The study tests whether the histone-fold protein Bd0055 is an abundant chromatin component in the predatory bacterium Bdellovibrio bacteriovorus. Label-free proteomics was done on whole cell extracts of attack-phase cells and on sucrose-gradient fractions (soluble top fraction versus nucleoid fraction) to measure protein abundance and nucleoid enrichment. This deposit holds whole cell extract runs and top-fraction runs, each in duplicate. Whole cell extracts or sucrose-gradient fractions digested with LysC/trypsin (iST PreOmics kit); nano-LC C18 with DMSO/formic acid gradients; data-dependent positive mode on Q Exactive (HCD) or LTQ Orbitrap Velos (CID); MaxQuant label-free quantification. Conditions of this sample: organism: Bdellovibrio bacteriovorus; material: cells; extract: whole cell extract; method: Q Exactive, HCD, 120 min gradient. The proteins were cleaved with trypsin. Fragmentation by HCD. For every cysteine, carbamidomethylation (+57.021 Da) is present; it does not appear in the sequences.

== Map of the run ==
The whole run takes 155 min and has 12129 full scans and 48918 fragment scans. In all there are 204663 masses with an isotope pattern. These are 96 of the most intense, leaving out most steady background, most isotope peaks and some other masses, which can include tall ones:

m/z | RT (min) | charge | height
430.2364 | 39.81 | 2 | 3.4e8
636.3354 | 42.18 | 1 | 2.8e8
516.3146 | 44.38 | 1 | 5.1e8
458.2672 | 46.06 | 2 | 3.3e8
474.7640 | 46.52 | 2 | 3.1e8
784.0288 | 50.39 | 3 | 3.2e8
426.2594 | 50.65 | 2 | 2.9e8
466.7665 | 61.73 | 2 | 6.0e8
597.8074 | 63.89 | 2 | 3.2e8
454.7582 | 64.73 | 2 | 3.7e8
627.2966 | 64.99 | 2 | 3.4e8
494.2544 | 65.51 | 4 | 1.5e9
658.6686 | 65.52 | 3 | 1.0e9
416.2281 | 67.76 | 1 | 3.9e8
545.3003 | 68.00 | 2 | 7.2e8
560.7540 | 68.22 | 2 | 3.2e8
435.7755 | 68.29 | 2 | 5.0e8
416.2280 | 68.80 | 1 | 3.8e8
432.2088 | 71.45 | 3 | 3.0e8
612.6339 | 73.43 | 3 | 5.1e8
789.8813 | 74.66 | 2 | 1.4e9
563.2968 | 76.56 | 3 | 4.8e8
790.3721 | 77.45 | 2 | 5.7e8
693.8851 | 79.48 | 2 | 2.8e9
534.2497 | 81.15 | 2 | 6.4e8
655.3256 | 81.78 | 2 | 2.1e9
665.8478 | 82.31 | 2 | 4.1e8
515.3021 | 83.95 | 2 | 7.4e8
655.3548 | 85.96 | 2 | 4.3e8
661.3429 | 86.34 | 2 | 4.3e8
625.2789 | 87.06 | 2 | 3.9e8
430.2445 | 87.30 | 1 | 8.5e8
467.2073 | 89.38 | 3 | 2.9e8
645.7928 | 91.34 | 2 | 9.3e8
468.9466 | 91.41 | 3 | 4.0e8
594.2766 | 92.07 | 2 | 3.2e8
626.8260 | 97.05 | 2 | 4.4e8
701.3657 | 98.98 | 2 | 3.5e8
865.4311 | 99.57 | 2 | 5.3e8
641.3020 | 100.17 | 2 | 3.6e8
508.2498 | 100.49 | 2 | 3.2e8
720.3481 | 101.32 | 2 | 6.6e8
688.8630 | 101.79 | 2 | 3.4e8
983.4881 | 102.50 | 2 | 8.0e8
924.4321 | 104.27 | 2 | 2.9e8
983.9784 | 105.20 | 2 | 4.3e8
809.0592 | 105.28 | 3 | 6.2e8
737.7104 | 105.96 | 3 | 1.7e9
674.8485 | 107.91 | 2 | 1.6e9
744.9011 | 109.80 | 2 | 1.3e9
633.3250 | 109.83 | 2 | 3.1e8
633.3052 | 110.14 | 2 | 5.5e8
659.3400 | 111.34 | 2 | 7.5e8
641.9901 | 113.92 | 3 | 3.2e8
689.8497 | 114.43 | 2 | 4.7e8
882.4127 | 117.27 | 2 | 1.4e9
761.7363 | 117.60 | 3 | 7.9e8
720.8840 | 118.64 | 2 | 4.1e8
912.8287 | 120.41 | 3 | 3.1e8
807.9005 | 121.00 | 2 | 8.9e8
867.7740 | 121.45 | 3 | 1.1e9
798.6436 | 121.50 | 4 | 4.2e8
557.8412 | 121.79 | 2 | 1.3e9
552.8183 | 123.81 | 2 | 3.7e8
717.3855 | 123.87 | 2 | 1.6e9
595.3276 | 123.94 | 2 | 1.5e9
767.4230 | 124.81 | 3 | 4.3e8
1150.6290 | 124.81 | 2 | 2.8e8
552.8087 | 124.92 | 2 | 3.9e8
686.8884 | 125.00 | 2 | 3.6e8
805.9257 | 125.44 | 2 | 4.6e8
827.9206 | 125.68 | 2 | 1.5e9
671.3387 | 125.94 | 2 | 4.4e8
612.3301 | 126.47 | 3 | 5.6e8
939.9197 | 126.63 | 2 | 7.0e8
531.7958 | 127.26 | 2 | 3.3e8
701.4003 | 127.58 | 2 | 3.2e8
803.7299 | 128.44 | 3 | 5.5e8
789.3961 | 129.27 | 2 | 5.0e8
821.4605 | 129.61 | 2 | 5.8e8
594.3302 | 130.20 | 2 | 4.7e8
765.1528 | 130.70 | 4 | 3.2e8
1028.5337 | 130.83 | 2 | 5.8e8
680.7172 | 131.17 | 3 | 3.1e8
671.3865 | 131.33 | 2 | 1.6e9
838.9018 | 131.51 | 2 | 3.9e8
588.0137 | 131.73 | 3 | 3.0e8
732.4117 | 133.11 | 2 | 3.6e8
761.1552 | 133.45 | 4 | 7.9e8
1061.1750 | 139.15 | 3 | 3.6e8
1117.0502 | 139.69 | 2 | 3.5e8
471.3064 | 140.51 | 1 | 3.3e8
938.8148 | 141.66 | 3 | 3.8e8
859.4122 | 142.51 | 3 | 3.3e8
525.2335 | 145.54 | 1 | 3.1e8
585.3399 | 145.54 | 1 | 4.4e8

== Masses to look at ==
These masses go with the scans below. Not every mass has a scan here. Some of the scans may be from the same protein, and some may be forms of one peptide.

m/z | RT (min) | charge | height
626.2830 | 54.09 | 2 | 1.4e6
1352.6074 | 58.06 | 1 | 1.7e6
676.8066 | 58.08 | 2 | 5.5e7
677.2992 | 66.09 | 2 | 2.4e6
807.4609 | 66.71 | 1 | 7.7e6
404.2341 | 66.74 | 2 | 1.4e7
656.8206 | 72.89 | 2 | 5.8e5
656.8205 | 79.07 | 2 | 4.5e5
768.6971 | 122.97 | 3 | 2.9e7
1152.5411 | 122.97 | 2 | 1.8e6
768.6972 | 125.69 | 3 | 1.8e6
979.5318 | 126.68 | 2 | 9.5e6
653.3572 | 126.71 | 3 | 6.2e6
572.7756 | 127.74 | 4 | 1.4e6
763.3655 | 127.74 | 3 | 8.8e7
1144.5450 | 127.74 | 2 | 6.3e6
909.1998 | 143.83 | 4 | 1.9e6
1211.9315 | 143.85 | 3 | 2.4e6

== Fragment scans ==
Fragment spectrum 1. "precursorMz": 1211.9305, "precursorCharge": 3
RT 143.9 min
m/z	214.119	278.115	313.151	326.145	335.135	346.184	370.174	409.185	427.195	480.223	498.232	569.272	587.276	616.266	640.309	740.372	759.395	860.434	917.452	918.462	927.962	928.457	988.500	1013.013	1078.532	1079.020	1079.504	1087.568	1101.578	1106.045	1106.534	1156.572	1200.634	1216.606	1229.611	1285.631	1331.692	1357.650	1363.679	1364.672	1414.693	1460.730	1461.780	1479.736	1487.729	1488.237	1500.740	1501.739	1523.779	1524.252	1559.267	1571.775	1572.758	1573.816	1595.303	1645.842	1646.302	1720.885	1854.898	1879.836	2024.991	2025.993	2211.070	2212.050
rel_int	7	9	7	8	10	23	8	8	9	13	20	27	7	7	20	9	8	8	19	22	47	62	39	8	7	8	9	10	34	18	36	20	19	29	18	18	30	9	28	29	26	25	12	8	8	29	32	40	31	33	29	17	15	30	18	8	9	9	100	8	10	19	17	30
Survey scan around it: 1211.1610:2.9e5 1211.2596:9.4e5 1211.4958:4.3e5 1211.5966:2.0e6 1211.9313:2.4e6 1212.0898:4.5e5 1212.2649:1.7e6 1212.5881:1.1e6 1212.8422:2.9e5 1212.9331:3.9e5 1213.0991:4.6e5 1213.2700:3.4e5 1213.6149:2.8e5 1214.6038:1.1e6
Top hit: GAGSATAAAFLEQFVGEGIPWAHFDIAGTGWAVGNR as its M+2 isotope [highly likely] / GAGSATAAAFLEQ[Deamidated]FVGEGIPWAHFDIAGTGWAVGNR as its M+1 isotope [less likely]
The extra dalton could be deamidation or an isotope peak.
Source protein: Probable cytosol aminopeptidase (pepA, Q6MH10)
Annotation, taking the likeliest candidate: y17 at 1854.898, y17(2+)+i at 928.457, y17(2+) at 927.962, y14+i at 1501.739, y10 at 988.500, y11 at 1101.578, y14 at 1500.740, y13+i at 1364.672, y27(2+)+i at 1488.237, y12 at 1216.606, y13 at 1363.679, b8-18 at 569.272, b16-18 at 1460.730, y3 at 346.184, b11 at 918.462, b7-18 at 498.232, b9-18 at 640.309, y19+i at 2025.993, y9 at 917.452, y21(2+) at 1106.045, y15 at 1571.775, y21 at 2211.070, y19 at 2024.991, y25(2+) at 1357.650, b6-18 at 427.195, y27(2+) at 1487.729, y7 at 759.395, y19(2+) at 1013.013, b5-18 at 326.145, y8 at 860.434, b8 at 587.276, internal AAA at 214.119

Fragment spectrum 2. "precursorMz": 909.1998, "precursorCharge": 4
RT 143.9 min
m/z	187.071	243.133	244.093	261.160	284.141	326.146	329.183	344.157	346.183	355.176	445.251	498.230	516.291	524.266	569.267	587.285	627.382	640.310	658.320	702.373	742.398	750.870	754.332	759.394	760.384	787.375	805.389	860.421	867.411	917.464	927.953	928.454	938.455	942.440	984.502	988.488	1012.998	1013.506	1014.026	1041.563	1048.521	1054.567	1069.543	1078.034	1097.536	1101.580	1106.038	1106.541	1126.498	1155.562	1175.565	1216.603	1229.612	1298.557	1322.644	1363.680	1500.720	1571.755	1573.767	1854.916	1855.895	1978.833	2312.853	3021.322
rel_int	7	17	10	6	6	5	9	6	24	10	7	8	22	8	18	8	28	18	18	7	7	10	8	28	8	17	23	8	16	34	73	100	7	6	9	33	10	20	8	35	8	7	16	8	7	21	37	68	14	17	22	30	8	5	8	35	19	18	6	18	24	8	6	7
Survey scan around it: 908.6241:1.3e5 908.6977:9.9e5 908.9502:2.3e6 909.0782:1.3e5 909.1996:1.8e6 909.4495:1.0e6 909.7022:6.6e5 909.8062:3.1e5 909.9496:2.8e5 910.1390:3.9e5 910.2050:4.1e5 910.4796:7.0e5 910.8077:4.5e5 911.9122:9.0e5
Top hit: GAGSATAAAFLEQFVGEGIPWAHFDIAGTGWAVGNR as its M+2 isotope [almost certain]
Source protein: Probable cytosol aminopeptidase (pepA, Q6MH10)
Annotation: y17(2+)+i at 928.454, y17(2+) at 927.953, y21(2+)+i at 1106.541, y21(2+) at 1106.038, y13 at 1363.680, y9 at 917.464, y10 at 988.488, y12 at 1216.603, y7 at 759.394, y3 at 346.183, b10 at 805.389, y5 at 516.291, b13 at 1175.565, y11 at 1101.580, y19(2+)+i at 1013.506, y14 at 1500.720, b8-18 at 569.267, y15 at 1571.755, b9-18 at 640.310, y17 at 1854.916, b9 at 658.320, b10-18 at 787.375, internal LE at 243.133, y22(2+) at 1155.562, internal GEG at 244.093, y14(2+) at 750.870, internal PWA at 355.176, y19(2+) at 1012.998, y18(2+) at 984.502, internal PWAHFD at 754.332, b7-18 at 498.230, y8 at 860.421, b14 at 1322.644, b8 at 587.285, y6 at 702.373, y4 at 445.251, internal GE at 187.071, y21-17(2+) at 1097.536, internal FL at 261.160, internal PW at 284.141, b5 at 344.157, b5-18 at 326.146

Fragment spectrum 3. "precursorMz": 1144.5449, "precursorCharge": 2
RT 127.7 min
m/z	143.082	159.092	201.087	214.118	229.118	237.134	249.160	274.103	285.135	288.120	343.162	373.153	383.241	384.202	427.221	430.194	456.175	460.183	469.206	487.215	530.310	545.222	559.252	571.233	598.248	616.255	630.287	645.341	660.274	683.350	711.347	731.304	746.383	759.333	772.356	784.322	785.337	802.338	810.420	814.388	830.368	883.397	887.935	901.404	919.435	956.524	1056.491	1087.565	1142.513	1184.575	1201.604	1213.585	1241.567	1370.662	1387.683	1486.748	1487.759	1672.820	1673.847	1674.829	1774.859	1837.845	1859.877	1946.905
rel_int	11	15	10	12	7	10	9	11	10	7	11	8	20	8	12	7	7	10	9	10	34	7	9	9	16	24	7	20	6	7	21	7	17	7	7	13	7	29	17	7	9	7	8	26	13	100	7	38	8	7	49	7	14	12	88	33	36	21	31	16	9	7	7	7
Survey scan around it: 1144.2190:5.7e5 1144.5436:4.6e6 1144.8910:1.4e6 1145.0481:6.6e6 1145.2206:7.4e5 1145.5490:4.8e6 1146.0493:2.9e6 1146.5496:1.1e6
Top hit: AAAESGEWVWNMPLTDFHVK [almost certain]
Source protein: Probable cytosol aminopeptidase (pepA, Q6MH10)
Annotation: y8 at 956.524, y11 at 1387.683, y10 at 1201.604, y9 at 1087.565, y12+i at 1487.759, y4 at 530.310, y12 at 1486.748, b8 at 802.338, b9 at 901.404, b7 at 616.255, internal PLTDFH at 711.347, y13 at 1672.820, y3 at 383.241, y5 at 645.341, y6 at 746.383, b7-18 at 598.248, imm W at 159.092, b8-18 at 784.322, b3 at 214.118, y11-17 at 1370.662, internal PLTD at 427.221, internal ESG at 274.103, b2 at 143.082, b4 at 343.162, internal FH at 285.135, b6 at 487.215, internal AE at 201.087, internal SGEW at 460.183, internal HV at 237.134, b6-18 at 469.206, internal FHV at 384.202, internal GEW at 373.153, internal AES at 288.120, y10-17 at 1184.575, b5 at 430.194, b9-18 at 883.397

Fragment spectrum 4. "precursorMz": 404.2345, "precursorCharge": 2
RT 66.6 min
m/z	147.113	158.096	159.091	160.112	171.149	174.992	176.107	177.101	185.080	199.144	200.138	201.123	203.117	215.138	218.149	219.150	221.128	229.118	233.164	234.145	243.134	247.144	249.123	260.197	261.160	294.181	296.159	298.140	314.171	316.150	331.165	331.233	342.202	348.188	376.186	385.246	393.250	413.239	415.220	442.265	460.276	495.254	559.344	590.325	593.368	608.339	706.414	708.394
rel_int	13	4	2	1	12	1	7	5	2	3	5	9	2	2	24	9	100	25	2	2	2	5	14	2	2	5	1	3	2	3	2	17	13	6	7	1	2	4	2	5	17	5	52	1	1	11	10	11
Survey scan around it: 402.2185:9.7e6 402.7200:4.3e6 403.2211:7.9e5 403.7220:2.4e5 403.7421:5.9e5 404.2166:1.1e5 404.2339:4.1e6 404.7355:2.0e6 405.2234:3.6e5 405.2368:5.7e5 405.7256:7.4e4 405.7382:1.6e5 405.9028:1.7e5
Top hit: TFVEIAK [almost certain]
Source protein: Probable cytosol aminopeptidase (pepA, Q6MH10)
Annotation: a2 at 221.128, y5 at 559.344, internal VE at 229.118, y2 at 218.149, y4 at 460.276, y3 at 331.233, b2 at 249.123, y1 at 147.113, internal VEI at 342.202, y6 at 706.414, internal FV-28 at 219.150, y2-17 at 201.123, internal FVE at 376.186, b3 at 348.188, y4-18 at 442.265, internal FV at 247.144, y2-18 at 200.138, internal VEIA at 413.239, internal EIA at 314.171, internal EI-28 at 215.138, internal EI at 243.134, internal EIA-18 at 296.159

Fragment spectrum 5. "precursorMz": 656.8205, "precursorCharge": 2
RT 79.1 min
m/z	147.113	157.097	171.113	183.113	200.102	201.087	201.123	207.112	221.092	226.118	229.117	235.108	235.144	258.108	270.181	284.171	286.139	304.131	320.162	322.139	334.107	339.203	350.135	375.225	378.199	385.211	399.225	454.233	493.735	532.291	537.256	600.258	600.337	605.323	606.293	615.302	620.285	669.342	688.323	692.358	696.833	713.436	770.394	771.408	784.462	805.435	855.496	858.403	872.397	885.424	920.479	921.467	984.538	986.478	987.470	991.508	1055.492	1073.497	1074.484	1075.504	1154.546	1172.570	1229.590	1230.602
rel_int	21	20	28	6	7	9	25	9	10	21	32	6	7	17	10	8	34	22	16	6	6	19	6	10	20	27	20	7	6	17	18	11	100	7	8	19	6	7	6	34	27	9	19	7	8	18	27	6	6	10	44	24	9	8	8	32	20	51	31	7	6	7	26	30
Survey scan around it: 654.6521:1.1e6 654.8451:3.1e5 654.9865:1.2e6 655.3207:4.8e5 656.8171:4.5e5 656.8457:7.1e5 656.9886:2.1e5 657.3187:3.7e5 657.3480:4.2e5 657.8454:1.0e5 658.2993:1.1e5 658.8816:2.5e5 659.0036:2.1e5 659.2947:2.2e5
Top hit: GTYADLSNISSGK [almost certain]
Source protein: Probable cytosol aminopeptidase (pepA, Q6MH10)
Annotation: y9 at 920.479, y7 at 692.358, y10 at 991.508, b3-18 at 304.131, y1 at 147.113, y4 at 378.199, y8 at 805.435, y6 at 605.323, b3 at 322.139, y11 at 1154.546

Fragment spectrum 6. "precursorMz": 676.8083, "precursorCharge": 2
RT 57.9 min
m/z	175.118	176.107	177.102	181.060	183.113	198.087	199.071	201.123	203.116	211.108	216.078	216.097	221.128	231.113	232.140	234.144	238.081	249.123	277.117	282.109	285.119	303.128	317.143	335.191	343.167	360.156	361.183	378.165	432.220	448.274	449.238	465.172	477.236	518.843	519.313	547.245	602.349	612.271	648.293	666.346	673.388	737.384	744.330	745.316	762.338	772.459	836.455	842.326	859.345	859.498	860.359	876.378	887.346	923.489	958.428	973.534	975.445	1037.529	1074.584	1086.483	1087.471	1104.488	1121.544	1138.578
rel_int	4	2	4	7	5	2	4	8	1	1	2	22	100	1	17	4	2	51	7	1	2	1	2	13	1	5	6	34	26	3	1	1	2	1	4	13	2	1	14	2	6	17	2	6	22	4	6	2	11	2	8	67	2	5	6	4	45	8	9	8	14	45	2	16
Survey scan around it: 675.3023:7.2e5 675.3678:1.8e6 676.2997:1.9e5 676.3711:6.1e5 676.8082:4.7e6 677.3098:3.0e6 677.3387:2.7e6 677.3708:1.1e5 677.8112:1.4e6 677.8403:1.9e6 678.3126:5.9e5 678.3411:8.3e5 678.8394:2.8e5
Top hit: TFEVNNTDAEGR [almost certain]
Source protein: Probable cytosol aminopeptidase (pepA, Q6MH10)
Annotation: a2 at 221.128, y8 at 876.378, b2 at 249.123, y10 at 1104.488, y9 at 975.445, b3 at 378.165, y4 at 432.220, y7 at 762.338, internal NT at 216.097, y2 at 232.140, y6 at 648.293, y10-17 at 1087.471, y5 at 547.245, y8-17 at 859.345, y10-18 at 1086.483, internal FE at 277.117, y9-17 at 958.428, y3 at 361.183, y7-17 at 745.316, b3-18 at 360.156, y1 at 175.118, y7-18 at 744.330, b4 at 477.236, internal NT-18 at 198.087, a4 at 449.238, b2-18 at 231.113

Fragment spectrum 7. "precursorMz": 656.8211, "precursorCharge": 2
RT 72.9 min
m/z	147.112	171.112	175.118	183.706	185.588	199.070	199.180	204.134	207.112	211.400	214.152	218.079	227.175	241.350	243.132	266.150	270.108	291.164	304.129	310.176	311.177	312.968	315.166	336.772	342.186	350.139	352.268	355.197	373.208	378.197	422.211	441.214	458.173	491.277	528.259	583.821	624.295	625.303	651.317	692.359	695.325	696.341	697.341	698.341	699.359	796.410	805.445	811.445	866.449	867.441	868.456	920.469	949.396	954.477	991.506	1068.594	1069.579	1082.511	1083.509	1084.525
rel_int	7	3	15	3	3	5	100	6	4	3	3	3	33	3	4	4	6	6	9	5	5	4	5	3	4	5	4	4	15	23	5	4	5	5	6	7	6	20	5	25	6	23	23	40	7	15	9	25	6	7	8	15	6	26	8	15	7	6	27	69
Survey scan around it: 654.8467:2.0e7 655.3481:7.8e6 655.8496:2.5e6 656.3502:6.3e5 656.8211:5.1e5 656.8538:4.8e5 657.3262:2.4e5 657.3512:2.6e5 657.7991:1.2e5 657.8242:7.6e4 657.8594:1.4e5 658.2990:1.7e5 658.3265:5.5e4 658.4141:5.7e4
The same precursor as scan 5, but 6 min earlier. Recurring here: that scan's y1, y4, y7, y8, y9 and y10.
Top hit: GTYADLSNISSGK [almost certain]
Source protein: Probable cytosol aminopeptidase (pepA, Q6MH10)
Annotation: y7 at 692.359, y4 at 378.197, y9 at 920.469, b3-18 at 304.129, y8 at 805.445, y10 at 991.506, y1 at 147.112, y2 at 204.134, y3 at 291.164, y5 at 491.277

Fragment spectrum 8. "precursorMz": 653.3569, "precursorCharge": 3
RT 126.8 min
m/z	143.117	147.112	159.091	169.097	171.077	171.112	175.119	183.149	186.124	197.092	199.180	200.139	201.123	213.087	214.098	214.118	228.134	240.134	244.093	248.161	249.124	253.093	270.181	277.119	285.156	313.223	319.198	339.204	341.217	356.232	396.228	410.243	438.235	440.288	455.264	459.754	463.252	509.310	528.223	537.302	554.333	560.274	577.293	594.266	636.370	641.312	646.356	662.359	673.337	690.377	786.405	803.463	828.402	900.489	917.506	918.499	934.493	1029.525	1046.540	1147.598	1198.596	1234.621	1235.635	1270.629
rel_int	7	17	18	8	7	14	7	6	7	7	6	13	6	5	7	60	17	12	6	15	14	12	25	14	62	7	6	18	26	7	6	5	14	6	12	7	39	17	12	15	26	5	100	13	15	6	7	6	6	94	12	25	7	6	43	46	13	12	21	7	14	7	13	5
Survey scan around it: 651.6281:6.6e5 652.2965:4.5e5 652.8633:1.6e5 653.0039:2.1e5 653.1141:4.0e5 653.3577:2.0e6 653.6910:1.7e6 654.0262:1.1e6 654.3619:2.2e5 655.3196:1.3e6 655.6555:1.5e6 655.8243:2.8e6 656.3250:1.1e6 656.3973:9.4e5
Top hit: VNAVGLVASTENLINGSATK [almost certain]
Source protein: Probable cytosol aminopeptidase (pepA, Q6MH10)
Annotation: y6 at 577.293, y7 at 690.377, b3 at 285.156, b2 at 214.118, y9 at 917.506, y5 at 463.252, b6 at 554.333, internal NLI at 341.217, internal VGL at 270.181, y8 at 803.463, y10 at 1046.540, internal NL at 228.134, y1 at 147.112, b7-17 at 636.370, b6-17 at 537.302, y2 at 248.161, internal AV at 171.112, internal NL-28 at 200.139, y10-17 at 1029.525, internal NLIN at 455.264, y11 at 1147.598, a2 at 186.124, y12 at 1234.621, internal AV-28 at 143.117, b2-17 at 197.092, y9-17 at 900.489, y3 at 319.198, internal EN at 244.093, y6-17 at 560.274

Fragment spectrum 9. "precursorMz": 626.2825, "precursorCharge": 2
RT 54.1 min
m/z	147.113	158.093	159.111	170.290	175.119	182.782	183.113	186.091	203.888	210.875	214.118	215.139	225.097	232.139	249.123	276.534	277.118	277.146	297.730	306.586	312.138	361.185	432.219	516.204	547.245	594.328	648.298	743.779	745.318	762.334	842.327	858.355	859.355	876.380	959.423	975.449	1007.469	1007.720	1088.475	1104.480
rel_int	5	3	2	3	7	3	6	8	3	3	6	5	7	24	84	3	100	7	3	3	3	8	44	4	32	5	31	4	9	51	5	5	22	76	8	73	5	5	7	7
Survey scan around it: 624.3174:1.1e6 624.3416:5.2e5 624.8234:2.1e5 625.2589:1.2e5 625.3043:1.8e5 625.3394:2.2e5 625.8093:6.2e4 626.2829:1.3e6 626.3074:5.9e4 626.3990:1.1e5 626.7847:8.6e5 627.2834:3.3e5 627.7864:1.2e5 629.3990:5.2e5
Against scan 6, this peptide measures about 101.05 Da lighter. The peaks in common include scan 6's y3, y4, y5, y6, y7, y8, y9 and y10. Moved by the same mass: that scan's b3 to 277.118 (b2 here).
Top hit: FEVNNTDAEGR [almost certain]
Source protein: Probable cytosol aminopeptidase (pepA, Q6MH10)
Annotation: b2 at 277.118, a2 at 249.123, y8 at 876.380, y9 at 975.449, y7 at 762.334, y4 at 432.219, y5 at 547.245, y6 at 648.298, y2 at 232.139, y8-17 at 859.355, y7-17 at 745.318, y3 at 361.185, y1 at 175.119, y10 at 1104.480, internal VN at 214.118, y1-17 at 158.093

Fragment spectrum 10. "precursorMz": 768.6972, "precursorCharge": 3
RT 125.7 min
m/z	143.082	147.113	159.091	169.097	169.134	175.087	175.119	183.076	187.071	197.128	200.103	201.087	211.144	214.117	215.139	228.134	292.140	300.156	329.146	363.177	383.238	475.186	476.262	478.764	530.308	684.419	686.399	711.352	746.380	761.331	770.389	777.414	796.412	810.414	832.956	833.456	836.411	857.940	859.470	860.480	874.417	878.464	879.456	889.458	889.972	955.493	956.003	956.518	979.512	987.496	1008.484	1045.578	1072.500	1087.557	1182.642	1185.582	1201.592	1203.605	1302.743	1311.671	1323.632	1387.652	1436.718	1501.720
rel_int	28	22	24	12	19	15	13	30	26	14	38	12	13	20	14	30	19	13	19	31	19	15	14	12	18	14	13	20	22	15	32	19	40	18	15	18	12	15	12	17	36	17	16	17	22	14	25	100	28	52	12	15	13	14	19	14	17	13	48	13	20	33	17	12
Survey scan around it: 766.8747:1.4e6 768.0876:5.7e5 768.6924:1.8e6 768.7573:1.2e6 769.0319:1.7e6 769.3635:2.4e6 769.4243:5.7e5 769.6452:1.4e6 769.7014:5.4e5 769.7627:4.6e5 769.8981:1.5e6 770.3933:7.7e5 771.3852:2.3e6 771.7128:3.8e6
Relative to scan 3, this peptide measures about 15.99 Da heavier. Recurring here: scan 3's b2, b3, y3, y4, y6 and y8.
Top hit: AAAESGEWVWNM[Oxidation]PLTDFHVK [more likely than not] / AAAESGEW[Oxidation]VWNMPLTDFHVK [less likely] / AAAESGEWVW[Oxidation]NMPLTDFHVK [less likely]
Positional isomers that this scan does not fully resolve.
Source protein: Probable cytosol aminopeptidase (pepA, Q6MH10)
Annotation, taking the likeliest candidate: y8 at 956.518, b2 at 143.082, imm W at 159.091, y6 at 746.380, y1 at 147.113, b3 at 214.117, y3 at 383.238, y4 at 530.308, y18-18(2+) at 1072.500, y7 at 859.470, y13-17(2+) at 836.411, y8(2+) at 478.764
Probable co-eluting peptide: GELNILPGHAPLITTLETGVMK, 3+, precursor 768.76. Ions: b2 at 187.071, b3 at 300.156, y7 at 777.414, y8 at 878.464, y9 at 979.512

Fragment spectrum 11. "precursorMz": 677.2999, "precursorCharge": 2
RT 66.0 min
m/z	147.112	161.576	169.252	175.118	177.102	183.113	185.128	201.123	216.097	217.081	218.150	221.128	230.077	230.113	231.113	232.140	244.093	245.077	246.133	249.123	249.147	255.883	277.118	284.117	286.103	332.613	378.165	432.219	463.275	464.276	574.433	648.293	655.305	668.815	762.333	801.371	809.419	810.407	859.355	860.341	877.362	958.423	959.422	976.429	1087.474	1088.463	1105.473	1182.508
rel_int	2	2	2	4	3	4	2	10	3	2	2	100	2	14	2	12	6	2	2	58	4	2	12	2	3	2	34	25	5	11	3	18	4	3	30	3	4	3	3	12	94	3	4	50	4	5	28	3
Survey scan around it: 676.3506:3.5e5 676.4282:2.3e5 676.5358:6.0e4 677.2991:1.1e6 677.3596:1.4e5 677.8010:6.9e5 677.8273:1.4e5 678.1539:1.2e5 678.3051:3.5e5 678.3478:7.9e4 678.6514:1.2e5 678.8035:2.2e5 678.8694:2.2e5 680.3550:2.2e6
Relative to scan 6, this peptide measures about 0.98 Da heavier. Shared peaks include scan 6's b2, b3, y1, y2, y4, y6 and y7. Shifted by that mass: scan 6's y8 to 877.362, y9 to 976.429, y10 to 1105.473.
Top hit: TFEVN[Deamidated]NTDAEGR [almost certain]
Source protein: Probable cytosol aminopeptidase (pepA, Q6MH10)
Annotation: a2 at 221.128, y8 at 877.362, b2 at 249.123, y9 at 976.429, b3 at 378.165, y7 at 762.333, y10 at 1105.473, y4 at 432.219, y6 at 648.293, internal FE at 277.118, y2 at 232.140, y8-17 at 860.341, y1 at 175.118, y8-18 at 859.355, y9-18 at 958.423, internal NT at 216.097, b2-18 at 231.113, internal N[Deamidated]N at 230.077, internal TD at 217.081

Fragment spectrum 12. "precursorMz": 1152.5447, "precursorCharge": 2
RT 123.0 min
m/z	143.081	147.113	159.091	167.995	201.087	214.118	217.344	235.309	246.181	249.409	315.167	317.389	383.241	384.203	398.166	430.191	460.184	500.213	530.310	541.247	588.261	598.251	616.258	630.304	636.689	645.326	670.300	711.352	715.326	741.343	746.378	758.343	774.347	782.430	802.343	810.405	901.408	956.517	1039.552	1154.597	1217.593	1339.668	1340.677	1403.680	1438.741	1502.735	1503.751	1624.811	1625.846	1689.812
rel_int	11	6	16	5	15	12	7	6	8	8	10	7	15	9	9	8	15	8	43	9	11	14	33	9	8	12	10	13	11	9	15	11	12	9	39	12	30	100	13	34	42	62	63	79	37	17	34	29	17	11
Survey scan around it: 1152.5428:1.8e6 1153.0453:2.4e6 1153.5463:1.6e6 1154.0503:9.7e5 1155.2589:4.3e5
Compared with scan 3, the neutral mass is about 16.00 Da heavier. Shared peaks include scan 3's b7, b8, b9, y3, y4, y5, y6 and y8. Moved by the same mass: that scan's y10 to 1217.593, y11 to 1403.680, y12 to 1502.735.
Top hit: AAAESGEWVWNM[Oxidation]PLTDFHVK [almost certain]
Source protein: Probable cytosol aminopeptidase (pepA, Q6MH10)
Annotation: y8 at 956.517, y11 at 1403.680, y4 at 530.310, y10 at 1217.593, b8 at 802.343, y12-64 at 1438.741, b7 at 616.258, b9 at 901.408, y12 at 1502.735, imm W at 159.091, y6 at 746.378, y3 at 383.241, internal AE at 201.087, internal SGEW at 460.184, b7-18 at 598.251, y9-64 at 1039.552, b3 at 214.118, y5 at 645.326, a7 at 588.261, b2 at 143.081, internal FHV at 384.203, b5 at 430.191, y2 at 246.181, y1 at 147.113

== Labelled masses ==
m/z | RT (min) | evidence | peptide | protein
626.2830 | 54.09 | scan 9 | FEVNNTDAEGR | pepA
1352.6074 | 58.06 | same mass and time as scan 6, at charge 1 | TFEVNNTDAEGR | pepA
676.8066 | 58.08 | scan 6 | TFEVNNTDAEGR | pepA
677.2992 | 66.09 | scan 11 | TFEVN[Deamidated]NTDAEGR | pepA
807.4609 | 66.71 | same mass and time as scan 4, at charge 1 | TFVEIAK | pepA
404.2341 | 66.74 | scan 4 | TFVEIAK | pepA
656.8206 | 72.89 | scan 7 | GTYADLSNISSGK | pepA
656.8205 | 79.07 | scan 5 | GTYADLSNISSGK | pepA
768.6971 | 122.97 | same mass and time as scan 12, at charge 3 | AAAESGEWVWNM[Oxidation]PLTDFHVK | pepA
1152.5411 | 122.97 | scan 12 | AAAESGEWVWNM[Oxidation]PLTDFHVK | pepA
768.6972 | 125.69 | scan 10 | AAAESGEWVWNM[Oxidation]PLTDFHVK (site uncertain) | pepA
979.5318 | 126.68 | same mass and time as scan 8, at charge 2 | VNAVGLVASTENLINGSATK | pepA
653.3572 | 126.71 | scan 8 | VNAVGLVASTENLINGSATK | pepA
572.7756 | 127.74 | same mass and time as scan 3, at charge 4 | AAAESGEWVWNMPLTDFHVK | pepA
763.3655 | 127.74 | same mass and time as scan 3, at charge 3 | AAAESGEWVWNMPLTDFHVK | pepA
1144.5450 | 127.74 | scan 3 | AAAESGEWVWNMPLTDFHVK | pepA
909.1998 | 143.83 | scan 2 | GAGSATAAAFLEQFVGEGIPWAHFDIAGTGWAVGNR as its M+2 isotope | pepA
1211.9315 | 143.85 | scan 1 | GAGSATAAAFLEQFVGEGIPWAHFDIAGTGWAVGNR as its M+2 isotope | pepA

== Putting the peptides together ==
- Scans 1, 2, 3, 4, 5, 6, 7, 8, 9, 10, 11 and 12: 7 peptides of Probable cytosol aminopeptidase (pepA, Q6MH10). These scans cover residues 309-328, 340-351, 404-423, 427-475 and 491-497 of its 500 residues.